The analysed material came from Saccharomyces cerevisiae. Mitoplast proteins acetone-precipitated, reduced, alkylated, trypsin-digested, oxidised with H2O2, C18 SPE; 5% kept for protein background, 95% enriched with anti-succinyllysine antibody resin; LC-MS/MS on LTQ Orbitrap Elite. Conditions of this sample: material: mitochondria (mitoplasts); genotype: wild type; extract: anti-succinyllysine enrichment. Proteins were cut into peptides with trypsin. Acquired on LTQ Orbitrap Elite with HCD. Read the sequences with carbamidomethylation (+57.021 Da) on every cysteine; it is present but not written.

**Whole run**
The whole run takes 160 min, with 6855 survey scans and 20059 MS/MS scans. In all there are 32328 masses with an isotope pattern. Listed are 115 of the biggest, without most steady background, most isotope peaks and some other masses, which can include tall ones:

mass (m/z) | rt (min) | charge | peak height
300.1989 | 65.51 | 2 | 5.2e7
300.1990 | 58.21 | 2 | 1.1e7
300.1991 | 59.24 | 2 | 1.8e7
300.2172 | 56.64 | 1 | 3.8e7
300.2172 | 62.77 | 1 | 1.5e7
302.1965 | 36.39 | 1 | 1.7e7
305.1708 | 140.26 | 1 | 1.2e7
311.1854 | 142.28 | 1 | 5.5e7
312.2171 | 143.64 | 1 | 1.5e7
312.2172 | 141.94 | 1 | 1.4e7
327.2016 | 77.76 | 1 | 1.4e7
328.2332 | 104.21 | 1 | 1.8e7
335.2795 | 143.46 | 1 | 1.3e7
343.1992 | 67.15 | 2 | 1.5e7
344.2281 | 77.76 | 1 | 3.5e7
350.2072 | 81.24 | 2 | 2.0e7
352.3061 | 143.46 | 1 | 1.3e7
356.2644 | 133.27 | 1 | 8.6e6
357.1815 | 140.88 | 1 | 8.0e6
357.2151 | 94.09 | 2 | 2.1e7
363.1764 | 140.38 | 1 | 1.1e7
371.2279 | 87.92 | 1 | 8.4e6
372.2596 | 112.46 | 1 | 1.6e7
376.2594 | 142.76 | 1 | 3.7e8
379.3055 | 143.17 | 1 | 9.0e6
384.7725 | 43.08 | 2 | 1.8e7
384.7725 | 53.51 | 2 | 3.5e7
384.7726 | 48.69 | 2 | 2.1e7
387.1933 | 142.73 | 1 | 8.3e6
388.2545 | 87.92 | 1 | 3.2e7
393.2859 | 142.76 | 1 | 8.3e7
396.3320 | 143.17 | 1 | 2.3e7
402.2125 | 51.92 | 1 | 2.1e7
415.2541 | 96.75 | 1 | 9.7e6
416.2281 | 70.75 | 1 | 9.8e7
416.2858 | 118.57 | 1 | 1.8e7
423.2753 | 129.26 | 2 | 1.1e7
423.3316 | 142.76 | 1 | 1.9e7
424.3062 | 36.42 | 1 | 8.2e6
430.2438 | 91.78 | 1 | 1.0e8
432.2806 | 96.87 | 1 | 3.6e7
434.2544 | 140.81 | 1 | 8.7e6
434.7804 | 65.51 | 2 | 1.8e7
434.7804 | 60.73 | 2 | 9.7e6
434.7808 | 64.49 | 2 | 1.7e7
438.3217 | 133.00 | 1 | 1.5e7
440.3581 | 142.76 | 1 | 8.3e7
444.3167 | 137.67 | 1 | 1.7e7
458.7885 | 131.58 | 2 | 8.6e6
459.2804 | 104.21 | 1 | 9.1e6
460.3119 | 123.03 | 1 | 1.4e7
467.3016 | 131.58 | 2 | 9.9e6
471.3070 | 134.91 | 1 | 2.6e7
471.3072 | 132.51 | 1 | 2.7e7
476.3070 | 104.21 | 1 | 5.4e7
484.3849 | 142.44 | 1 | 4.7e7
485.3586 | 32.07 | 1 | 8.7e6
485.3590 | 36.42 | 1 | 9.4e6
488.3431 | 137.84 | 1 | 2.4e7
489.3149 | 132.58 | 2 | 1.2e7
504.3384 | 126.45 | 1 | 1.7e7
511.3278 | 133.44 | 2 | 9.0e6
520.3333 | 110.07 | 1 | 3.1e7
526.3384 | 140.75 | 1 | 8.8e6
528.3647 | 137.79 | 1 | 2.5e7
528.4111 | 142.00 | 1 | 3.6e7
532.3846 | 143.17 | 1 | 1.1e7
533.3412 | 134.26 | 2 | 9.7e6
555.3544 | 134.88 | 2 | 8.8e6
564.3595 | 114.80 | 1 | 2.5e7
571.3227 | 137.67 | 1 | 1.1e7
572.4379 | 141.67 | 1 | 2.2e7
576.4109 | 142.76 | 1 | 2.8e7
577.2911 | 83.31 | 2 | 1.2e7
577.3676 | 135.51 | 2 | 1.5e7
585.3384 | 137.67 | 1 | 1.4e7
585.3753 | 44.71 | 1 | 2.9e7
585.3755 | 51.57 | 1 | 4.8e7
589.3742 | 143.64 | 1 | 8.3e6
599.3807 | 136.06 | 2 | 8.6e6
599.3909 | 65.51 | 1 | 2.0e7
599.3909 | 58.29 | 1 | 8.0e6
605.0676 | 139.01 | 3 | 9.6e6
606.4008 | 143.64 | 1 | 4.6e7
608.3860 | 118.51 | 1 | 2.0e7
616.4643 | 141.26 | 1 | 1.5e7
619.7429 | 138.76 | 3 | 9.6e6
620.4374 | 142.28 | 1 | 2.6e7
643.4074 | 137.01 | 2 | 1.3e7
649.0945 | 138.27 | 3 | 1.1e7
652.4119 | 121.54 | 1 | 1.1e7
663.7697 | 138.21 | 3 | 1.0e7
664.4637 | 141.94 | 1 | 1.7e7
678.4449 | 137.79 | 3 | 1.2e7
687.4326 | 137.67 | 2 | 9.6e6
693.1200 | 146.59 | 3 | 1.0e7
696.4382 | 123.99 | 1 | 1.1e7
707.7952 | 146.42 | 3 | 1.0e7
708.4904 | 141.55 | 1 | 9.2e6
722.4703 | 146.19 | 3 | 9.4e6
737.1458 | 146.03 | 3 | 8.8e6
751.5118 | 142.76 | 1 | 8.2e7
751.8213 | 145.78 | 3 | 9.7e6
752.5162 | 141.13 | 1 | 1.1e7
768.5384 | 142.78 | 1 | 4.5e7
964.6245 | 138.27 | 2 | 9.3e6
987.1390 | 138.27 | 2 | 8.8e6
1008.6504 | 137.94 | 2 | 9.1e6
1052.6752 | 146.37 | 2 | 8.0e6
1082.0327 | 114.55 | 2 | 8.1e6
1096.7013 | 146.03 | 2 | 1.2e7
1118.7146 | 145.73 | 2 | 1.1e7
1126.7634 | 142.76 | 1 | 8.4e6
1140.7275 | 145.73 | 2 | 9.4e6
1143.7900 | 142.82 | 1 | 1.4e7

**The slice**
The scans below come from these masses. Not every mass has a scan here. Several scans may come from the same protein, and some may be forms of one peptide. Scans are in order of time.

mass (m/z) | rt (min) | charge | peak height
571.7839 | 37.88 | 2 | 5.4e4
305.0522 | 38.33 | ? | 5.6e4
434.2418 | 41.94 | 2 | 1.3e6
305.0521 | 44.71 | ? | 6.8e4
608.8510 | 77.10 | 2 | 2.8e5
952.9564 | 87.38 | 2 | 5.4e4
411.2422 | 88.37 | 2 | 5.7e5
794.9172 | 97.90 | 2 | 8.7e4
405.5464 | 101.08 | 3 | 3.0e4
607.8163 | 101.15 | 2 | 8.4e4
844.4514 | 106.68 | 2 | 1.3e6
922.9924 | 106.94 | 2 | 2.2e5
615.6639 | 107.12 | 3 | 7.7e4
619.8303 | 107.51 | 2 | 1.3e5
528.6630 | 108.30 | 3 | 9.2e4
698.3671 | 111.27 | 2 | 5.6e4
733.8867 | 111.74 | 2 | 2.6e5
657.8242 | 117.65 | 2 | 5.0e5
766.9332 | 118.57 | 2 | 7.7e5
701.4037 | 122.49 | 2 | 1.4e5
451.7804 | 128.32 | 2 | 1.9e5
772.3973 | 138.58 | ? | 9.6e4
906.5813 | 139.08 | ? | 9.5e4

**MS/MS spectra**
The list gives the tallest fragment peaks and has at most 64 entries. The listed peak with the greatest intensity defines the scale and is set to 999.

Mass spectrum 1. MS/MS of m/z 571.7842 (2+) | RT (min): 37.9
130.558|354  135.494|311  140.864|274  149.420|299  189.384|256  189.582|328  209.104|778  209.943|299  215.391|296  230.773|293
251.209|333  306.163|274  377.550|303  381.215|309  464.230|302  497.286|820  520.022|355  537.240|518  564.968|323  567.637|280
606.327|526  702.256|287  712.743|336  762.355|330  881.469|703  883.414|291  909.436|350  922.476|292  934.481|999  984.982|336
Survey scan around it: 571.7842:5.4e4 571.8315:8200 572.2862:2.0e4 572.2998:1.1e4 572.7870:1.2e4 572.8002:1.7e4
Sequences that fit:
1) HAQEAPQFSK [0.90]
Ion assignments:
130.558|354(?)  135.494|311(?)  140.864|274(?)  149.420|299(?)  189.384|256(?)  189.582|328(?)  209.104|778(b2)  209.943|299(?)  215.391|296(?)  230.773|293(?)
251.209|333(?)  306.163|274(?)  377.550|303(?)  381.215|309(y3)  464.230|302(?)  497.286|820(?)  520.022|355(?)  537.240|518(b5)  564.968|323(?)  567.637|280(?)
606.327|526(y5)  702.256|287(?)  712.743|336(?)  762.355|330(b7)  881.469|703(?)  883.414|291(?)  909.436|350(?)  922.476|292(?)  934.481|999(?)  984.982|336(?)

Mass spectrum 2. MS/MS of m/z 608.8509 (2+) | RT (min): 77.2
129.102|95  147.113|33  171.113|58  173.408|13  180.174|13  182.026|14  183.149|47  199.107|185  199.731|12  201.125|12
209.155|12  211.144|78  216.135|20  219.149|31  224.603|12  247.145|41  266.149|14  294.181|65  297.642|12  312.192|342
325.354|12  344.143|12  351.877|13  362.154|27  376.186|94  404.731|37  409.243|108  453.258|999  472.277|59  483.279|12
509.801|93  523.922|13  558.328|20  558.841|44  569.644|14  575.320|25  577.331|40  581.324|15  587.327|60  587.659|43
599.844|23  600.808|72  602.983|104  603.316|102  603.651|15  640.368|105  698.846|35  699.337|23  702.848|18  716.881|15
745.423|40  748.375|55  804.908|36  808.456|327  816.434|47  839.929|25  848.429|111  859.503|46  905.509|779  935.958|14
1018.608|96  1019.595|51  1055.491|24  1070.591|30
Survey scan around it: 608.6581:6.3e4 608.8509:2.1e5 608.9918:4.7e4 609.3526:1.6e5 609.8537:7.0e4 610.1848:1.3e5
Sequences that fit:
1) TPLPPAPAPK(succ)K [0.99]
Ion assignments:
129.102|95(y1-H2O)  147.113|33(y1)  171.113|58(a2)  173.408|13(?)  180.174|13(?)  182.026|14(?)  183.149|47(int PL-CO)  199.107|185(b2)  199.731|12(?)  201.125|12(?)
209.155|12(?)  211.144|78(int PL)  216.135|20(?)  219.149|31(?)  224.603|12(?)  247.145|41(?)  266.149|14(int PPA)  294.181|65(b3-H2O)  297.642|12(?)  312.192|342(b3)
325.354|12(?)  344.143|12(?)  351.877|13(?)  362.154|27(?)  376.186|94(?)  404.731|37(y7++)  409.243|108(b4)  453.258|999(y8++)  472.277|59(y3)  483.279|12(?)
509.801|93(y9++)  523.922|13(?)  558.328|20(y10++)  558.841|44(?)  569.644|14(?)  575.320|25(?)  577.331|40(b6)  581.324|15(?)  587.327|60(?)  587.659|43(?)
599.844|23(prec-H2O++)  600.808|72(?)  602.983|104(?)  603.316|102(?)  603.651|15(?)  640.368|105(y5)  698.846|35(?)  699.337|23(?)  702.848|18(?)  716.881|15(?)
745.423|40(b8)  748.375|55(?)  804.908|36(?)  808.456|327(y7)  816.434|47(?)  839.929|25(?)  848.429|111(?)  859.503|46(?)  905.509|779(y8)  935.958|14(?)
1018.608|96(y9)  1019.595|51(?)  1055.491|24(?)  1070.591|30(b10)

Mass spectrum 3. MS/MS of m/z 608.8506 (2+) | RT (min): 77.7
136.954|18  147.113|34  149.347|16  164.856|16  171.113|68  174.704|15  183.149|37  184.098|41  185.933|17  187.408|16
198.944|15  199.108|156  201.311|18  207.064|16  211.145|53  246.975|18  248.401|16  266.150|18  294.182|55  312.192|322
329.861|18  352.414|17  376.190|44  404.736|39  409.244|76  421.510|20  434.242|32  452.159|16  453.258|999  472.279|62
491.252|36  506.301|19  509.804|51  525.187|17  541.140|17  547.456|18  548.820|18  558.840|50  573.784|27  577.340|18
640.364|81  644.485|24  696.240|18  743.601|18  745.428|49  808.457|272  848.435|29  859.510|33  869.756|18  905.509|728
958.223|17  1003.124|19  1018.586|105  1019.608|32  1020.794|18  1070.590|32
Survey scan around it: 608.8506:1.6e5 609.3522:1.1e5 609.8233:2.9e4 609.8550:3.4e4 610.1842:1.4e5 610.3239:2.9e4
Same precursor as scan 2 and at about the same time. The peaks in common include scan 2's y3, y5, y7, y7++, y8, y8++, y9 and y9++.
Sequences that fit:
1) TPLPPAPAPK(succ)K [0.95]
Ion assignments:
136.954|18(?)  147.113|34(y1)  149.347|16(?)  164.856|16(?)  171.113|68(a2)  174.704|15(?)  183.149|37(int PL-CO)  184.098|41(?)  185.933|17(?)  187.408|16(?)
198.944|15(?)  199.108|156(b2)  201.311|18(?)  207.064|16(?)  211.145|53(int PL)  246.975|18(?)  248.401|16(?)  266.150|18(int PPA)  294.182|55(b3-H2O)  312.192|322(b3)
329.861|18(?)  352.414|17(?)  376.190|44(?)  404.736|39(y7++)  409.244|76(b4)  421.510|20(?)  434.242|32(int PPAPA)  452.159|16(?)  453.258|999(y8++)  472.279|62(y3)
491.252|36(?)  506.301|19(b5)  509.804|51(y9++)  525.187|17(?)  541.140|17(?)  547.456|18(?)  548.820|18(?)  558.840|50(?)  573.784|27(?)  577.340|18(b6)
640.364|81(y5)  644.485|24(?)  696.240|18(?)  743.601|18(?)  745.428|49(b8)  808.457|272(y7)  848.435|29(?)  859.510|33(?)  869.756|18(?)  905.509|728(y8)
958.223|17(?)  1003.124|19(?)  1018.586|105(y9)  1019.608|32(?)  1020.794|18(?)  1070.590|32(b10)

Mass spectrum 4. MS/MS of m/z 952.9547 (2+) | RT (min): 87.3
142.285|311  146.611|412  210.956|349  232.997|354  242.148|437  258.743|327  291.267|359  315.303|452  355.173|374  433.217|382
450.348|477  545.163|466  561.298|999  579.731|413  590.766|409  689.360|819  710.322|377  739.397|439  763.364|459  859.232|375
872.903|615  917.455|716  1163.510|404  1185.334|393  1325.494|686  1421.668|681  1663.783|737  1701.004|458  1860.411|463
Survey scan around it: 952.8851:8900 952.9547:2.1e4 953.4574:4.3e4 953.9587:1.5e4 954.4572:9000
Sequences that fit:
1) IQNQDEM(ox)LK(succ)QGTLDR [0.40]
Ion assignments:
142.285|311(?)  146.611|412(?)  210.956|349(?)  232.997|354(?)  242.148|437(b2)  258.743|327(?)  291.267|359(?)  315.303|452(?)  355.173|374(?)  433.217|382(?)
450.348|477(?)  545.163|466(?)  561.298|999(y5)  579.731|413(?)  590.766|409(?)  689.360|819(y6)  710.322|377(b6-H2O)  739.397|439(?)  763.364|459(?)  859.232|375(?)
872.903|615(?)  917.455|716(y7)  1163.510|404(?)  1185.334|393(?)  1325.494|686(?)  1421.668|681(y11)  1663.783|737(y13)  1701.004|458(?)  1860.411|463(?)

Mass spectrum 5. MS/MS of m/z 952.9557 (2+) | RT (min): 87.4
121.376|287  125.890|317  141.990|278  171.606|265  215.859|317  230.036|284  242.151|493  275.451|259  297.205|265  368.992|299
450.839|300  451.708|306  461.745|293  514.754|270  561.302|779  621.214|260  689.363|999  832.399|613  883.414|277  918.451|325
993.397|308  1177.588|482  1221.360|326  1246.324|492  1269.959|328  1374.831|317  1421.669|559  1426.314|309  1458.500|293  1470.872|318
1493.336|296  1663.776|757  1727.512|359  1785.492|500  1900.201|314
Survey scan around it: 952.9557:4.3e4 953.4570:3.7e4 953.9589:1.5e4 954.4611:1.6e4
Sequences that fit:
1) IQNQDEM(ox)LK(succ)QGTLDR [0.40]
Ion assignments:
121.376|287(?)  125.890|317(?)  141.990|278(?)  171.606|265(?)  215.859|317(?)  230.036|284(?)  242.151|493(b2)  275.451|259(?)  297.205|265(?)  368.992|299(?)
450.839|300(?)  451.708|306(?)  461.745|293(?)  514.754|270(?)  561.302|779(y5)  621.214|260(?)  689.363|999(y6)  832.399|613(y13++)  883.414|277(?)  918.451|325(?)
993.397|308(?)  1177.588|482(y9)  1221.360|326(?)  1246.324|492(?)  1269.959|328(?)  1374.831|317(?)  1421.669|559(y11)  1426.314|309(?)  1458.500|293(?)  1470.872|318(?)
1493.336|296(?)  1663.776|757(y13)  1727.512|359(?)  1785.492|500(?)  1900.201|314(?)

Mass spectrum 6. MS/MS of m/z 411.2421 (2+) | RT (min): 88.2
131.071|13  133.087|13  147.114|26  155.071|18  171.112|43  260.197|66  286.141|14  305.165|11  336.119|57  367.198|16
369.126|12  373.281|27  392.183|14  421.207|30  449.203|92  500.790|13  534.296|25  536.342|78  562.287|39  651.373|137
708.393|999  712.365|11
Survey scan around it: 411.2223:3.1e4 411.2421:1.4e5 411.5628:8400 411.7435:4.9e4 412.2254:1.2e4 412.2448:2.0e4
Sequences that fit:
1) IGDYILK [0.99]
Ion assignments:
131.071|13(?)  133.087|13(?)  147.114|26(y1)  155.071|18(?)  171.112|43(b2)  260.197|66(y2)  286.141|14(b3)  305.165|11(?)  336.119|57(int GDY)  367.198|16(?)
369.126|12(?)  373.281|27(y3)  392.183|14(int DYI)  421.207|30(a4)  449.203|92(b4)  500.790|13(?)  534.296|25(?)  536.342|78(y4)  562.287|39(b5)  651.373|137(y5)
708.393|999(y6)  712.365|11(?)

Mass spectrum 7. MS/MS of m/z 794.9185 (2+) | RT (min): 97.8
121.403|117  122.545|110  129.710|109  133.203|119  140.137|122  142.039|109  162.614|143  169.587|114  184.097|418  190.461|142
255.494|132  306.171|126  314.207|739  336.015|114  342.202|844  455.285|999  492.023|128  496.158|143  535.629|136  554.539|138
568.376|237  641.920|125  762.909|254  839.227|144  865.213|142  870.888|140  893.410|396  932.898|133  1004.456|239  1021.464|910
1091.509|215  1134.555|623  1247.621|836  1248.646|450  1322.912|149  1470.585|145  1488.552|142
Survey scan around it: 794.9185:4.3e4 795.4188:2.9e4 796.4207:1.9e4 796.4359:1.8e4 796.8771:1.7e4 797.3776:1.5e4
Sequences that fit:
1) K(succ)LLIQNQDEM(ox)LK [0.30]
2) K(succ)ILIQNQDEM(ox)IK [0.10]
These differ only by I and L, which have the same mass.
Ion assignments, taking the likeliest candidate:
121.403|117(?)  122.545|110(?)  129.710|109(?)  133.203|119(?)  140.137|122(?)  142.039|109(?)  162.614|143(?)  169.587|114(?)  184.097|418(?)  190.461|142(?)
255.494|132(?)  306.171|126(?)  314.207|739(a2)  336.015|114(?)  342.202|844(b2)  455.285|999(b3)  492.023|128(?)  496.158|143(?)  535.629|136(?)  554.539|138(?)
568.376|237(b4)  641.920|125(?)  762.909|254(?)  839.227|144(?)  865.213|142(?)  870.888|140(?)  893.410|396(y7)  932.898|133(?)  1004.456|239(?)  1021.464|910(y8)
1091.509|215(?)  1134.555|623(y9)  1247.621|836(y10)  1248.646|450(?)  1322.912|149(?)  1470.585|145(?)  1488.552|142(?)

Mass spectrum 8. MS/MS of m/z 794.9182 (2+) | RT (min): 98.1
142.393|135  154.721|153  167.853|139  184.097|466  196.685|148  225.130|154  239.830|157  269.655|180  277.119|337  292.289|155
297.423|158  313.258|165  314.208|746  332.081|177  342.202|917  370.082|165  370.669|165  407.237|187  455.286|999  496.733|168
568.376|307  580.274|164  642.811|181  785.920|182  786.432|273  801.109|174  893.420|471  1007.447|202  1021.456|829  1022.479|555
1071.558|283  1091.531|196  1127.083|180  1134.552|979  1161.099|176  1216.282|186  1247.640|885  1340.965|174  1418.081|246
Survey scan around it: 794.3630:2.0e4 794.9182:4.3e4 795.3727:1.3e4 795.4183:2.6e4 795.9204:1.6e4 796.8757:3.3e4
Sequences that fit:
1) K(succ)LLIQNQDEM(ox)LK [0.30]
2) K(succ)ILIQNQDEM(ox)IK [0.10]
These differ only by I and L, which have the same mass.
Ion assignments, taking the likeliest candidate:
142.393|135(?)  154.721|153(?)  167.853|139(?)  184.097|466(?)  196.685|148(?)  225.130|154(?)  239.830|157(?)  269.655|180(?)  277.119|337(?)  292.289|155(?)
297.423|158(?)  313.258|165(?)  314.208|746(a2)  332.081|177(?)  342.202|917(b2)  370.082|165(?)  370.669|165(?)  407.237|187(y3)  455.286|999(b3)  496.733|168(?)
568.376|307(b4)  580.274|164(?)  642.811|181(?)  785.920|182(prec-H2O++)  786.432|273(?)  801.109|174(?)  893.420|471(y7)  1007.447|202(?)  1021.456|829(y8)  1022.479|555(?)
1071.558|283(?)  1091.531|196(?)  1127.083|180(?)  1134.552|979(y9)  1161.099|176(?)  1216.282|186(?)  1247.640|885(y10)  1340.965|174(?)  1418.081|246(?)

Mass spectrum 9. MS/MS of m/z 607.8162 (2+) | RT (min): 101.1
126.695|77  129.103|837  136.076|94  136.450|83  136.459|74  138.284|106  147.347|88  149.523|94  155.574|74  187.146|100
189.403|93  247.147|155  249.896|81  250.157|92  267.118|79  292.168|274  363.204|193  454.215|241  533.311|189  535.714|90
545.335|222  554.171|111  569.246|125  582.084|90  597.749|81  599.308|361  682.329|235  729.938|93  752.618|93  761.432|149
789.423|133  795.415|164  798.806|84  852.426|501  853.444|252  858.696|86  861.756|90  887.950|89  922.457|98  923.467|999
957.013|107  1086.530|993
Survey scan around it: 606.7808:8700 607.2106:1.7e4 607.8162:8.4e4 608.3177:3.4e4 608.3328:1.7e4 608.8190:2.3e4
Sequences that fit:
1) KYAGILDCFK [0.99]
Ion assignments:
126.695|77(?)  129.103|837(y1-H2O)  136.076|94(imm(Y))  136.450|83(?)  136.459|74(?)  138.284|106(?)  147.347|88(?)  149.523|94(?)  155.574|74(?)  187.146|100(?)
189.403|93(?)  247.147|155(?)  249.896|81(?)  250.157|92(?)  267.118|79(?)  292.168|274(b2)  363.204|193(b3)  454.215|241(y3)  533.311|189(b5)  535.714|90(?)
545.335|222(?)  554.171|111(?)  569.246|125(y4)  582.084|90(?)  597.749|81(?)  599.308|361(prec-NH3++)  682.329|235(y5)  729.938|93(?)  752.618|93(?)  761.432|149(b7)
789.423|133(?)  795.415|164(y6)  798.806|84(?)  852.426|501(y7)  853.444|252(?)  858.696|86(?)  861.756|90(?)  887.950|89(?)  922.457|98(?)  923.467|999(y8)
957.013|107(?)  1086.530|993(y9)

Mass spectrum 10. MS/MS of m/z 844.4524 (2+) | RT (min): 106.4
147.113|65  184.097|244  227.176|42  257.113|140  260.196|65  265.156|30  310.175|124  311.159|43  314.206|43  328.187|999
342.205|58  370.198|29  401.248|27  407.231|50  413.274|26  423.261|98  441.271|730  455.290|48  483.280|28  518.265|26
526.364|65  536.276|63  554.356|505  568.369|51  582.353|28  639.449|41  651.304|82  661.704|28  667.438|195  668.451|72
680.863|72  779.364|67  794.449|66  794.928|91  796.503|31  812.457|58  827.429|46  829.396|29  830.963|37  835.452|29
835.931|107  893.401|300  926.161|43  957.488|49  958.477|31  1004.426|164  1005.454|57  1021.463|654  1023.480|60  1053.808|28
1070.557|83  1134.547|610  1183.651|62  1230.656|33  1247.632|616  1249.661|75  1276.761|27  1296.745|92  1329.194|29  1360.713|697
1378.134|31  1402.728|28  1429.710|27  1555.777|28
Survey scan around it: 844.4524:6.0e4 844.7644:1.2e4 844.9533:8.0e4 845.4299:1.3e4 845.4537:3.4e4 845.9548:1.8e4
Sequences that fit:
1) VK(succ)LLIQNQDEM(ox)LK [0.85]
2) VK(succ)ILIQNQDEM(ox)IK [0.10]
These differ only by I and L, which have the same mass.
Ion assignments, taking the likeliest candidate:
147.113|65(y1)  184.097|244(?)  227.176|42(int LL)  257.113|140(?)  260.196|65(y2)  265.156|30(?)  310.175|124(b2-H2O)  311.159|43(b2-NH3)  314.206|43(int K(succ)L-CO)  328.187|999(b2)
342.205|58(int K(succ)L)  370.198|29(?)  401.248|27(?)  407.231|50(y3)  413.274|26(a3)  423.261|98(b3-H2O)  441.271|730(b3)  455.290|48(int K(succ)LL)  483.280|28(?)  518.265|26(y4-H2O)
526.364|65(a4)  536.276|63(y4)  554.356|505(b4)  568.369|51(int K(succ)LLI)  582.353|28(?)  639.449|41(a5)  651.304|82(y5)  661.704|28(?)  667.438|195(b5)  668.451|72(?)
680.863|72(y11++)  779.364|67(y6)  794.449|66(?)  794.928|91(y12++)  796.503|31(?)  812.457|58(prec-CH4SO++)  827.429|46(?)  829.396|29(?)  830.963|37(?)  835.452|29(prec-H2O++)
835.931|107(prec-NH3++)  893.401|300(y7)  926.161|43(?)  957.488|49(?)  958.477|31(?)  1004.426|164(y8-NH3)  1005.454|57(?)  1021.463|654(y8)  1023.480|60(?)  1053.808|28(?)
1070.557|83(?)  1134.547|610(y9)  1183.651|62(?)  1230.656|33(?)  1247.632|616(y10)  1249.661|75(?)  1276.761|27(?)  1296.745|92(?)  1329.194|29(?)  1360.713|697(y11)
1378.134|31(?)  1402.728|28(?)  1429.710|27(?)  1555.777|28(?)

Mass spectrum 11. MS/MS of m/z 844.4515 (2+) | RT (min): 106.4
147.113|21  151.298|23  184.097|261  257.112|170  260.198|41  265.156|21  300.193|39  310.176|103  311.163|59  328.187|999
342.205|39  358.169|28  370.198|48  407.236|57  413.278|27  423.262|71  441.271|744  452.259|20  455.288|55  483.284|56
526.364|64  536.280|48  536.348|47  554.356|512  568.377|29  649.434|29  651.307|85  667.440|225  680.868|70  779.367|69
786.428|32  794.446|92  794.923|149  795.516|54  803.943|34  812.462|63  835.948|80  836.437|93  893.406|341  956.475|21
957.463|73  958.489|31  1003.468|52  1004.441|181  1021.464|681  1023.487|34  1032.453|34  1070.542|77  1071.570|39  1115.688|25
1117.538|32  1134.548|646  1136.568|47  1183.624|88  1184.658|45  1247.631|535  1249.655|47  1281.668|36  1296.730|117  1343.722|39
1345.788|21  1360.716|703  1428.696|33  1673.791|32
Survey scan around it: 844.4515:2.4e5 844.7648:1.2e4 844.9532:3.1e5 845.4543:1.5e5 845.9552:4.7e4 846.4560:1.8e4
The same precursor as scan 10 and at about the same time. The peaks in common include scan 10's y6, y7, y8, y9, y10, y11, y11++ and y12++.
Sequences that fit:
1) VK(succ)LLIQNQDEM(ox)LK [0.85]
2) VK(succ)ILIQNQDEM(ox)IK [0.10]
These differ only by I and L, which have the same mass.
Ion assignments, taking the likeliest candidate:
147.113|21(y1)  151.298|23(?)  184.097|261(?)  257.112|170(?)  260.198|41(y2)  265.156|21(?)  300.193|39(a2)  310.176|103(b2-H2O)  311.163|59(b2-NH3)  328.187|999(b2)
342.205|39(int K(succ)L)  358.169|28(?)  370.198|48(?)  407.236|57(y3)  413.278|27(a3)  423.262|71(b3-H2O)  441.271|744(b3)  452.259|20(?)  455.288|55(int K(succ)LL)  483.284|56(?)
526.364|64(a4)  536.280|48(y4)  536.348|47(b4-H2O)  554.356|512(b4)  568.377|29(?)  649.434|29(b5-H2O)  651.307|85(y5)  667.440|225(b5)  680.868|70(y11++)  779.367|69(y6)
786.428|32(?)  794.446|92(?)  794.923|149(y12++)  795.516|54(?)  803.943|34(?)  812.462|63(?)  835.948|80(prec-NH3++)  836.437|93(?)  893.406|341(y7)  956.475|21(?)
957.463|73(y8-CH4SO)  958.489|31(?)  1003.468|52(?)  1004.441|181(y8-NH3)  1021.464|681(y8)  1023.487|34(?)  1032.453|34(?)  1070.542|77(?)  1071.570|39(?)  1115.688|25(?)
1117.538|32(?)  1134.548|646(y9)  1136.568|47(?)  1183.624|88(?)  1184.658|45(?)  1247.631|535(y10)  1249.655|47(?)  1281.668|36(b10)  1296.730|117(?)  1343.722|39(?)
1345.788|21(?)  1360.716|703(y11)  1428.696|33(b11)  1673.791|32(?)

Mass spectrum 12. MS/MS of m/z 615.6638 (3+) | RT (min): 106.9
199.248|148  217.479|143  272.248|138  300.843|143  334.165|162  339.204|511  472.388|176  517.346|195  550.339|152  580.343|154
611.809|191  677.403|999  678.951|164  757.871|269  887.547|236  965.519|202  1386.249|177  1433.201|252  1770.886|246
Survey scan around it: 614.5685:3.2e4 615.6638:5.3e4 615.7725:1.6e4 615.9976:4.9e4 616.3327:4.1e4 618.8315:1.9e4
Sequences that fit:
1) (ac)-SSNAQVK(succ)TPLPPAPAPK [0.60]
Ion assignments:
199.248|148(?)  217.479|143(?)  272.248|138(?)  300.843|143(?)  334.165|162(?)  339.204|511(y7++)  472.388|176(?)  517.346|195(?)  550.339|152(?)  580.343|154(y6)
611.809|191(?)  677.403|999(y7)  678.951|164(?)  757.871|269(?)  887.547|236(y9)  965.519|202(?)  1386.249|177(?)  1433.201|252(?)  1770.886|246(?)

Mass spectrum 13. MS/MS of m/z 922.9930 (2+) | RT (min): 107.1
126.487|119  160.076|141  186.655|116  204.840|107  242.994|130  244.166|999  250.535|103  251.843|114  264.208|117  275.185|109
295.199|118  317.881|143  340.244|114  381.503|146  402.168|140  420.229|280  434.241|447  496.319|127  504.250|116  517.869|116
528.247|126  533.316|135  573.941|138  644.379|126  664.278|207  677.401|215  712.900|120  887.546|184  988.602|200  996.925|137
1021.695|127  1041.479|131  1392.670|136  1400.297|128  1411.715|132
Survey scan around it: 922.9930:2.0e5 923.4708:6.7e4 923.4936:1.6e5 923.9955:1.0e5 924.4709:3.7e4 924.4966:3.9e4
Sequences that fit:
1) (ac)-SSNAQVK(succ)TPLPPAPAPK [0.90]
Ion assignments:
126.487|119(?)  160.076|141(?)  186.655|116(?)  204.840|107(?)  242.994|130(?)  244.166|999(y2)  250.535|103(?)  251.843|114(?)  264.208|117(?)  275.185|109(?)
295.199|118(?)  317.881|143(?)  340.244|114(?)  381.503|146(?)  402.168|140(b4)  420.229|280(?)  434.241|447(int PPAPA)  496.319|127(?)  504.250|116(?)  517.869|116(?)
528.247|126(b9++)  533.316|135(?)  573.941|138(?)  644.379|126(?)  664.278|207(?)  677.401|215(y7)  712.900|120(?)  887.546|184(y9)  988.602|200(y10)  996.925|137(?)
1021.695|127(?)  1041.479|131(?)  1392.670|136(?)  1400.297|128(?)  1411.715|132(?)

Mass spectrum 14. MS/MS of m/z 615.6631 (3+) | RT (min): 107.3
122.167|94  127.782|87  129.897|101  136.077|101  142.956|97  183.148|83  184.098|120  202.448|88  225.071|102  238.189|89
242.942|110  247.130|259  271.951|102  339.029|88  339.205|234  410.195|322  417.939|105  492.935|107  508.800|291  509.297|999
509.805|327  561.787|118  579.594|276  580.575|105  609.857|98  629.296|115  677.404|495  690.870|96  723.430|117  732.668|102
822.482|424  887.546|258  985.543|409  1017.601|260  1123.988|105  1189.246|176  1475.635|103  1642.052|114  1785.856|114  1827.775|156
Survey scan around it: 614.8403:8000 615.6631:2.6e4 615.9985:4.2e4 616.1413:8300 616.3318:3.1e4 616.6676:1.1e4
Sequences that fit:
1) (ac)-SSNAQVK(succ)TPLPPAPAPK [0.45]
2) (ac)-SSNAQVKTPLPPAPAPK(succ) [0.15]
These differ only in where the modification sits.
Ion assignments, taking the likeliest candidate:
122.167|94(?)  127.782|87(?)  129.897|101(?)  136.077|101(?)  142.956|97(?)  183.148|83(?)  184.098|120(?)  202.448|88(?)  225.071|102(?)  238.189|89(?)
242.942|110(?)  247.130|259(?)  271.951|102(?)  339.029|88(?)  339.205|234(y7++)  410.195|322(?)  417.939|105(?)  492.935|107(?)  508.800|291(?)  509.297|999(?)
509.805|327(?)  561.787|118(?)  579.594|276(?)  580.575|105(?)  609.857|98(?)  629.296|115(b6)  677.404|495(y7)  690.870|96(?)  723.430|117(?)  732.668|102(?)
822.482|424(?)  887.546|258(y9)  985.543|409(?)  1017.601|260(?)  1123.988|105(?)  1189.246|176(?)  1475.635|103(?)  1642.052|114(?)  1785.856|114(?)  1827.775|156(?)

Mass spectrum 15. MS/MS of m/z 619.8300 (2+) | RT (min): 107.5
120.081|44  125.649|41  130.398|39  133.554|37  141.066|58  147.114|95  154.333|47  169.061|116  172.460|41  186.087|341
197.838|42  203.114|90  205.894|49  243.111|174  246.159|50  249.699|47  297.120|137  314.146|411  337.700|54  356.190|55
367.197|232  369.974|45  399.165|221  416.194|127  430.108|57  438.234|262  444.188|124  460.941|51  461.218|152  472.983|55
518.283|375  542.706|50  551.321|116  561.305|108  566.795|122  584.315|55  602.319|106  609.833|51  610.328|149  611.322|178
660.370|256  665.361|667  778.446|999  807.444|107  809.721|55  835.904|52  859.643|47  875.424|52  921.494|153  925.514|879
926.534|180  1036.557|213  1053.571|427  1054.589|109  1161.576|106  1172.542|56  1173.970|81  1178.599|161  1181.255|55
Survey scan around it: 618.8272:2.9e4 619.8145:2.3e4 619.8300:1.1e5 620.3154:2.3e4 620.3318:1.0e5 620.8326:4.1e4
Sequences that fit:
1) ANQFINLAGYK [0.99]
Ion assignments:
120.081|44(imm(F))  125.649|41(?)  130.398|39(?)  133.554|37(?)  141.066|58(?)  147.114|95(y1)  154.333|47(?)  169.061|116(b2-NH3)  172.460|41(?)  186.087|341(b2)
197.838|42(?)  203.114|90(?)  205.894|49(?)  243.111|174(int NQ)  246.159|50(?)  249.699|47(?)  297.120|137(b3-NH3)  314.146|411(b3)  337.700|54(?)  356.190|55(int NLAG)
367.197|232(y3)  369.974|45(?)  399.165|221(?)  416.194|127(?)  430.108|57(?)  438.234|262(y4)  444.188|124(b4-NH3)  460.941|51(?)  461.218|152(b4)  472.983|55(?)
518.283|375(?)  542.706|50(?)  551.321|116(y5)  561.305|108(?)  566.795|122(?)  584.315|55(y10++)  602.319|106(?)  609.833|51(?)  610.328|149(?)  611.322|178(prec-NH3++)
660.370|256(?)  665.361|667(y6)  778.446|999(y7)  807.444|107(?)  809.721|55(?)  835.904|52(?)  859.643|47(?)  875.424|52(?)  921.494|153(?)  925.514|879(y8)
926.534|180(?)  1036.557|213(y9-NH3)  1053.571|427(y9)  1054.589|109(?)  1161.576|106(?)  1172.542|56(?)  1173.970|81(?)  1178.599|161(?)  1181.255|55(?)

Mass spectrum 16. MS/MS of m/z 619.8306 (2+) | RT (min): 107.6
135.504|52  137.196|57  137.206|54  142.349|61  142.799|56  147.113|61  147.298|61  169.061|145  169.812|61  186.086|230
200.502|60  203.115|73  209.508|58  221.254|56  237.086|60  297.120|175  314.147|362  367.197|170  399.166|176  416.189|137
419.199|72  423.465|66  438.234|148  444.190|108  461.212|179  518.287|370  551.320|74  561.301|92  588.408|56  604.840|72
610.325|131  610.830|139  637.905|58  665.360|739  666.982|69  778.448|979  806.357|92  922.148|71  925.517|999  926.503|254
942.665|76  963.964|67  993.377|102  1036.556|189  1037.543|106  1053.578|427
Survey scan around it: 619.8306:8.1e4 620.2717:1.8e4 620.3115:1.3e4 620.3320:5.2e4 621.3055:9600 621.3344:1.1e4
Same precursor as scan 15 and at about the same time. Shared peaks include that scan's y1, y3, y4, y5, y6, y7, y8 and y9.
Sequences that fit:
1) ANQFINLAGYK [0.99]
Ion assignments:
135.504|52(?)  137.196|57(?)  137.206|54(?)  142.349|61(?)  142.799|56(?)  147.113|61(y1)  147.298|61(?)  169.061|145(b2-NH3)  169.812|61(?)  186.086|230(b2)
200.502|60(?)  203.115|73(?)  209.508|58(?)  221.254|56(?)  237.086|60(?)  297.120|175(b3-NH3)  314.147|362(b3)  367.197|170(y3)  399.166|176(?)  416.189|137(?)
419.199|72(?)  423.465|66(?)  438.234|148(y4)  444.190|108(b4-NH3)  461.212|179(b4)  518.287|370(?)  551.320|74(y5)  561.301|92(?)  588.408|56(?)  604.840|72(?)
610.325|131(?)  610.830|139(prec-H2O++)  637.905|58(?)  665.360|739(y6)  666.982|69(?)  778.448|979(y7)  806.357|92(?)  922.148|71(?)  925.517|999(y8)  926.503|254(?)
942.665|76(?)  963.964|67(?)  993.377|102(?)  1036.556|189(y9-NH3)  1037.543|106(?)  1053.578|427(y9)

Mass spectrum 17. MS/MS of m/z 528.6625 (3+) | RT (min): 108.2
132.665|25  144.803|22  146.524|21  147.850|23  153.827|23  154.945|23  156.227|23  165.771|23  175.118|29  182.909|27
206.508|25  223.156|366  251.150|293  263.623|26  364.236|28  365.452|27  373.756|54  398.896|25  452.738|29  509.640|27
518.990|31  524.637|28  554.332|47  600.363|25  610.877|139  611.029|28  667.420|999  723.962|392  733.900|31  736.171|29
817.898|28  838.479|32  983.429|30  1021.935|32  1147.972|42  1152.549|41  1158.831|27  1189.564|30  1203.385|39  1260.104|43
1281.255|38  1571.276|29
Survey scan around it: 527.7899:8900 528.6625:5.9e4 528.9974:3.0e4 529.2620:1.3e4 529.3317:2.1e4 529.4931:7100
Sequences that fit:
1) HIIILRPGPLLGER [0.90]
Ion assignments:
132.665|25(?)  144.803|22(?)  146.524|21(?)  147.850|23(?)  153.827|23(?)  154.945|23(?)  156.227|23(?)  165.771|23(?)  175.118|29(y1)  182.909|27(?)
206.508|25(?)  223.156|366(a2)  251.150|293(b2)  263.623|26(?)  364.236|28(b3)  365.452|27(?)  373.756|54(b6++)  398.896|25(?)  452.738|29(?)  509.640|27(?)
518.990|31(?)  524.637|28(?)  554.332|47(y10++)  600.363|25(?)  610.877|139(y11++)  611.029|28(?)  667.420|999(y12++)  723.962|392(y13++)  733.900|31(?)  736.171|29(?)
817.898|28(?)  838.479|32(y8)  983.429|30(?)  1021.935|32(?)  1147.972|42(?)  1152.549|41(?)  1158.831|27(?)  1189.564|30(?)  1203.385|39(?)  1260.104|43(?)
1281.255|38(?)  1571.276|29(?)

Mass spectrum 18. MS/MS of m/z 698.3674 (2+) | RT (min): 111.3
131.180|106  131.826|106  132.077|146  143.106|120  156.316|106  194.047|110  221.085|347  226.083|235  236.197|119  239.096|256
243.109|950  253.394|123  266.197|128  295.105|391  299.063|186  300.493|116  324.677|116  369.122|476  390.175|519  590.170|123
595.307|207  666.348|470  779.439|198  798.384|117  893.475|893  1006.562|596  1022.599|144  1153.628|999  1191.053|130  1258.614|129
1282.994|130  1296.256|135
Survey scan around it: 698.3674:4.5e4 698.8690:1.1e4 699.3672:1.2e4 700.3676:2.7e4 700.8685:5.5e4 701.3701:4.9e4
Sequences that fit:
1) NQFINLAGYK(succ)K [0.70]
2) NQFINLAGYKK(succ) [0.20]
These differ only in where the modification sits.
Ion assignments, taking the likeliest candidate:
131.180|106(?)  131.826|106(?)  132.077|146(?)  143.106|120(?)  156.316|106(?)  194.047|110(?)  221.085|347(?)  226.083|235(b2-NH3)  236.197|119(?)  239.096|256(?)
243.109|950(b2)  253.394|123(?)  266.197|128(?)  295.105|391(?)  299.063|186(?)  300.493|116(?)  324.677|116(?)  369.122|476(?)  390.175|519(b3)  590.170|123(?)
595.307|207(y4)  666.348|470(y5)  779.439|198(y6)  798.384|117(?)  893.475|893(y7)  1006.562|596(y8)  1022.599|144(?)  1153.628|999(y9)  1191.053|130(?)  1258.614|129(?)
1282.994|130(?)  1296.256|135(?)

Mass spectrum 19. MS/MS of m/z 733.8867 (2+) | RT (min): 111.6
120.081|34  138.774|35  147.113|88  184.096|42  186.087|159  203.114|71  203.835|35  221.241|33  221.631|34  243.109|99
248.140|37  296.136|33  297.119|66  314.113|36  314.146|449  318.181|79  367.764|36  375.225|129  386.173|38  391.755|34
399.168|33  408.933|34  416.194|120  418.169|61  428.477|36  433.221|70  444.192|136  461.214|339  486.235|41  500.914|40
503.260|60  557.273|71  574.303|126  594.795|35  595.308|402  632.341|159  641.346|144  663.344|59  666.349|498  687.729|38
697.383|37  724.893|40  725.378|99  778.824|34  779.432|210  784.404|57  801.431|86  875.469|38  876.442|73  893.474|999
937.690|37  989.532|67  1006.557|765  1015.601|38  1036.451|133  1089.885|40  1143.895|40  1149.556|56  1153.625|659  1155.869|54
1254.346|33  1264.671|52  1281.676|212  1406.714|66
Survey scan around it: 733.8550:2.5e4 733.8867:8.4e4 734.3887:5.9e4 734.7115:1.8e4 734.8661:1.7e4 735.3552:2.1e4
Against scan 16, this peptide measures about 228.11 Da heavier. Shared peaks include scan 16's b2, b3, b4 and y1. Moved by the same mass: that scan's y3 to 595.308 (y4 here), y4 to 666.349 (y5 here), y5 to 779.432 (y6 here), y6 to 893.474 (y7 here), y7 to 1006.557 (y8 here).
Sequences that fit:
1) ANQFINLAGYK(succ)K [0.85]
2) ANQFINLAGYKK(succ) [0.05]
These differ only in where the modification sits.
Ion assignments, taking the likeliest candidate:
120.081|34(imm(F))  138.774|35(?)  147.113|88(y1)  184.096|42(?)  186.087|159(b2)  203.114|71(?)  203.835|35(?)  221.241|33(?)  221.631|34(?)  243.109|99(int NQ)
248.140|37(?)  296.136|33(b3-H2O)  297.119|66(b3-NH3)  314.113|36(?)  314.146|449(b3)  318.181|79(?)  367.764|36(?)  375.225|129(y2)  386.173|38(?)  391.755|34(?)
399.168|33(?)  408.933|34(?)  416.194|120(?)  418.169|61(?)  428.477|36(?)  433.221|70(a4)  444.192|136(b4-NH3)  461.214|339(b4)  486.235|41(?)  500.914|40(?)
503.260|60(int NQFI)  557.273|71(b5-NH3)  574.303|126(b5)  594.795|35(?)  595.308|402(y4)  632.341|159(?)  641.346|144(y10++)  663.344|59(?)  666.349|498(y5)  687.729|38(?)
697.383|37(?)  724.893|40(?)  725.378|99(prec-NH3++)  778.824|34(?)  779.432|210(y6)  784.404|57(b7-NH3)  801.431|86(b7)  875.469|38(?)  876.442|73(y7-NH3)  893.474|999(y7)
937.690|37(?)  989.532|67(y8-NH3)  1006.557|765(y8)  1015.601|38(?)  1036.451|133(?)  1089.885|40(?)  1143.895|40(?)  1149.556|56(?)  1153.625|659(y9)  1155.869|54(?)
1254.346|33(?)  1264.671|52(?)  1281.676|212(y10)  1406.714|66(?)

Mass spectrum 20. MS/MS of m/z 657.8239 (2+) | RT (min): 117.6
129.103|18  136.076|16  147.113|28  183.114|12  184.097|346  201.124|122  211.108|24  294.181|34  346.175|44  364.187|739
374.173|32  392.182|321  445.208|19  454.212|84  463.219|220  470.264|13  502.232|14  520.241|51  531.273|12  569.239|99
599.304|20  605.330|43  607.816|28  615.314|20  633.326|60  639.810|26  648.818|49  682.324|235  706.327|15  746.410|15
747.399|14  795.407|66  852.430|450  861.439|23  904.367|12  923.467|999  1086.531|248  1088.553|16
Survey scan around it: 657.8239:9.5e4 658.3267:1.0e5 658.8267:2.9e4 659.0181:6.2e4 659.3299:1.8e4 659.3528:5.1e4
Against scan 9, the neutral mass is about 100.02 Da heavier. The peaks in common include scan 9's y3, y4, y5, y6, y7, y8 and y9. Moved by the same mass: scan 9's b2 to 392.182, b3 to 463.219, b5 to 633.326, b7 to 861.439.
Sequences that fit:
1) K(succ)YAGILDCFK [0.99]
Ion assignments:
129.103|18(y1-H2O)  136.076|16(imm(Y))  147.113|28(y1)  183.114|12(?)  184.097|346(?)  201.124|122(a1)  211.108|24(?)  294.181|34(y2)  346.175|44(?)  364.187|739(a2)
374.173|32(b2-H2O)  392.182|321(b2)  445.208|19(b3-H2O)  454.212|84(y3)  463.219|220(b3)  470.264|13(?)  502.232|14(b4-H2O)  520.241|51(b4)  531.273|12(?)  569.239|99(y4)
599.304|20(?)  605.330|43(a5)  607.816|28(?)  615.314|20(b5-H2O)  633.326|60(b5)  639.810|26(?)  648.818|49(prec-H2O++)  682.324|235(y5)  706.327|15(?)  746.410|15(b6)
747.399|14(?)  795.407|66(y6)  852.430|450(y7)  861.439|23(b7)  904.367|12(?)  923.467|999(y8)  1086.531|248(y9)  1088.553|16(?)

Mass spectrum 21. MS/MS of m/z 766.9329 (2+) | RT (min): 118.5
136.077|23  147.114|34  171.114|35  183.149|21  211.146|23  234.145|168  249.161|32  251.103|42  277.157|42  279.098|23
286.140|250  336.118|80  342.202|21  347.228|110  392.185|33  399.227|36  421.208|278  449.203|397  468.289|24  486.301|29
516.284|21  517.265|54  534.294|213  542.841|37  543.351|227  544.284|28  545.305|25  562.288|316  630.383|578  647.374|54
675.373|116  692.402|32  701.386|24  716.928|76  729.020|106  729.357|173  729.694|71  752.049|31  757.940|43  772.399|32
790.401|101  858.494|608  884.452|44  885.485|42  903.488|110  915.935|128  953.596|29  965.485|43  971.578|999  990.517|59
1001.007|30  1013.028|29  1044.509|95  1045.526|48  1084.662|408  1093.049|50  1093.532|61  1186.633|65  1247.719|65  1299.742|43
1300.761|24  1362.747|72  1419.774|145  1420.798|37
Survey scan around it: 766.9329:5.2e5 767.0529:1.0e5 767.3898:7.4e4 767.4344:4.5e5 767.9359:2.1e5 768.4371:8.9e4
Against scan 6, the neutral mass is about 711.38 Da heavier. Shared peaks include scan 6's b2, b3, b4, b5 and y1. Shifted by that mass: that scan's y2 to 971.578 (y8 here), y3 to 1084.662 (y9 here), y4 to 1247.719 (y10 here), y5 to 1362.747 (y11 here), y6 to 1419.774 (y12 here).
Sequences that fit:
1) IGDYILK(succ)SPVLSK [0.99]
Ion assignments:
136.077|23(imm(Y))  147.114|34(y1)  171.114|35(b2)  183.149|21(?)  211.146|23(?)  234.145|168(y2)  249.161|32(int YI-CO)  251.103|42(int DY-CO)  277.157|42(int YI)  279.098|23(int DY)
286.140|250(b3)  336.118|80(int GDY)  342.202|21(int LK(succ))  347.228|110(y3)  392.185|33(int DYI)  399.227|36(?)  421.208|278(a4)  449.203|397(b4)  468.289|24(?)  486.301|29(?)
516.284|21(?)  517.265|54(?)  534.294|213(a5)  542.841|37(y9++)  543.351|227(y5)  544.284|28(b9++)  545.305|25(?)  562.288|316(b5)  630.383|578(y6)  647.374|54(a6)
675.373|116(b6)  692.402|32(?)  701.386|24(y12-H2O++)  716.928|76(?)  729.020|106(?)  729.357|173(?)  729.694|71(?)  752.049|31(?)  757.940|43(?)  772.399|32(?)
790.401|101(?)  858.494|608(y7)  884.452|44(?)  885.485|42(?)  903.488|110(b7)  915.935|128(?)  953.596|29(?)  965.485|43(?)  971.578|999(y8)  990.517|59(b8)
1001.007|30(?)  1013.028|29(?)  1044.509|95(?)  1045.526|48(?)  1084.662|408(y9)  1093.049|50(?)  1093.532|61(?)  1186.633|65(b10)  1247.719|65(y10)  1299.742|43(?)
1300.761|24(?)  1362.747|72(y11)  1419.774|145(y12)  1420.798|37(?)

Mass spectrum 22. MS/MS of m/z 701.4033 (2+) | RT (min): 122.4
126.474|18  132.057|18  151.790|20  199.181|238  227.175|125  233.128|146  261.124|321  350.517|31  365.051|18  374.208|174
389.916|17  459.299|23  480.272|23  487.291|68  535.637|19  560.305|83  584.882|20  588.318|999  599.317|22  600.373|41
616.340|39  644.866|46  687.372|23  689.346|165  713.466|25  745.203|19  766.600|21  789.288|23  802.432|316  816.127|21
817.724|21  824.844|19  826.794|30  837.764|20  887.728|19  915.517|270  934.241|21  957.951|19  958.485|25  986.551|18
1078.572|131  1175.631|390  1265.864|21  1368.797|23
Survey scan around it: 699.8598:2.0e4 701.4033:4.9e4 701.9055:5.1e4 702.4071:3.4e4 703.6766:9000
Sequences that fit:
1) LLPYILEAEAAAK [0.99]
Ion assignments:
126.474|18(?)  132.057|18(?)  151.790|20(?)  199.181|238(a2)  227.175|125(b2)  233.128|146(int PY-CO)  261.124|321(int PY)  350.517|31(?)  365.051|18(?)  374.208|174(int LPY)
389.916|17(?)  459.299|23(a4)  480.272|23(?)  487.291|68(b4)  535.637|19(?)  560.305|83(y6)  584.882|20(?)  588.318|999(y11++)  599.317|22(?)  600.373|41(b5)
616.340|39(?)  644.866|46(y12++)  687.372|23(int PYILEA)  689.346|165(y7)  713.466|25(b6)  745.203|19(?)  766.600|21(?)  789.288|23(?)  802.432|316(y8)  816.127|21(?)
817.724|21(?)  824.844|19(?)  826.794|30(?)  837.764|20(?)  887.728|19(?)  915.517|270(y9)  934.241|21(?)  957.951|19(?)  958.485|25(?)  986.551|18(?)
1078.572|131(y10)  1175.631|390(y11)  1265.864|21(?)  1368.797|23(?)

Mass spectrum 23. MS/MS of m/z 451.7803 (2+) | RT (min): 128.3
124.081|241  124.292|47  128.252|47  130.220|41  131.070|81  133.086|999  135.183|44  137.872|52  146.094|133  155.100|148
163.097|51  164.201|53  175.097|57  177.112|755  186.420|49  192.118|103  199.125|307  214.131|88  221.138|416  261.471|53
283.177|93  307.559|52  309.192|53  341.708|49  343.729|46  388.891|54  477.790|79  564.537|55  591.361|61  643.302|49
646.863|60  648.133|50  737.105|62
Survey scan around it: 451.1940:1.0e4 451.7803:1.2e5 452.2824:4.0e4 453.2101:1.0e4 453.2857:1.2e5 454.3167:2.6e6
Sequences that fit: no reliable match

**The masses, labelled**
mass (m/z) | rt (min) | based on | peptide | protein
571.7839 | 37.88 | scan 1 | HAQEAPQFSK | FMP52
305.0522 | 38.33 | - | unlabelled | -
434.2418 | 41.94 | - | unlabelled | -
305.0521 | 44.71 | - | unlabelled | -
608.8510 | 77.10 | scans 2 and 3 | TPLPPAPAPK(succ)K | PET9
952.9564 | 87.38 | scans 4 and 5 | IQNQDEM(ox)LK(succ)QGTLDR (only a guess) | PET9, if the peptide is right
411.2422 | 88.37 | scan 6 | IGDYILK | QCR7
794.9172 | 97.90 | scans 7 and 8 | K(succ)LLIQNQDEM(ox)LK (only a guess) | PET9 (or a close relative), if the peptide is right
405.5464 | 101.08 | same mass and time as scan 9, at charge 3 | KYAGILDCFK | PET9
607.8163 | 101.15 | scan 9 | KYAGILDCFK | PET9
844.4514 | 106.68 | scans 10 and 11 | VK(succ)LLIQNQDEM(ox)LK | PET9 (or a close relative)
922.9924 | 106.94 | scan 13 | (ac)-SSNAQVK(succ)TPLPPAPAPK | PET9
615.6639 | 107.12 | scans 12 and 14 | (ac)-SSNAQVK(succ)TPLPPAPAPK (uncertain) | PET9, if the peptide is right
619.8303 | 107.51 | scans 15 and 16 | ANQFINLAGYK | QCR7
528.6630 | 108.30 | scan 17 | HIIILRPGPLLGER | FMP52
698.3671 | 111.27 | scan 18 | NQFINLAGYK(succ)K (site uncertain) | QCR7
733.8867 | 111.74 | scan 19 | ANQFINLAGYK(succ)K (site uncertain) | QCR7
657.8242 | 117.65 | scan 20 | K(succ)YAGILDCFK | PET9
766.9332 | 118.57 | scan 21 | IGDYILK(succ)SPVLSK | QCR7
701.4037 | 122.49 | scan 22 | LLPYILEAEAAAK | QCR7
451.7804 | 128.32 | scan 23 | unlabelled | -
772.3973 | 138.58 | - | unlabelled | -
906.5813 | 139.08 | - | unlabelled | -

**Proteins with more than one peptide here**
- Scans 1 and 17: 2 peptides of Protein FMP52, mitochondrial (FMP52, P40008). These scans cover residues 19-28 and 143-156 of its 231 residues.
- Scans 2, 3, 9, 10, 11, 13 and 20: 4 peptides of ADP,ATP carrier protein 2 (PET9, P18239). These scans cover residues 2-19, 47-59 and 66-75 of its 318 residues. 1 of the peptides could also come from a close relative. Scans 4, 5, 7, 8, 12 and 14 may belong here too.
- Scans 6, 15, 16, 18, 19, 21 and 22: 6 peptides of Cytochrome b-c1 complex subunit 7, mitochondrial (QCR7, P00128). These scans cover residues 11-23, 29-40 and 103-115 of its 127 residues.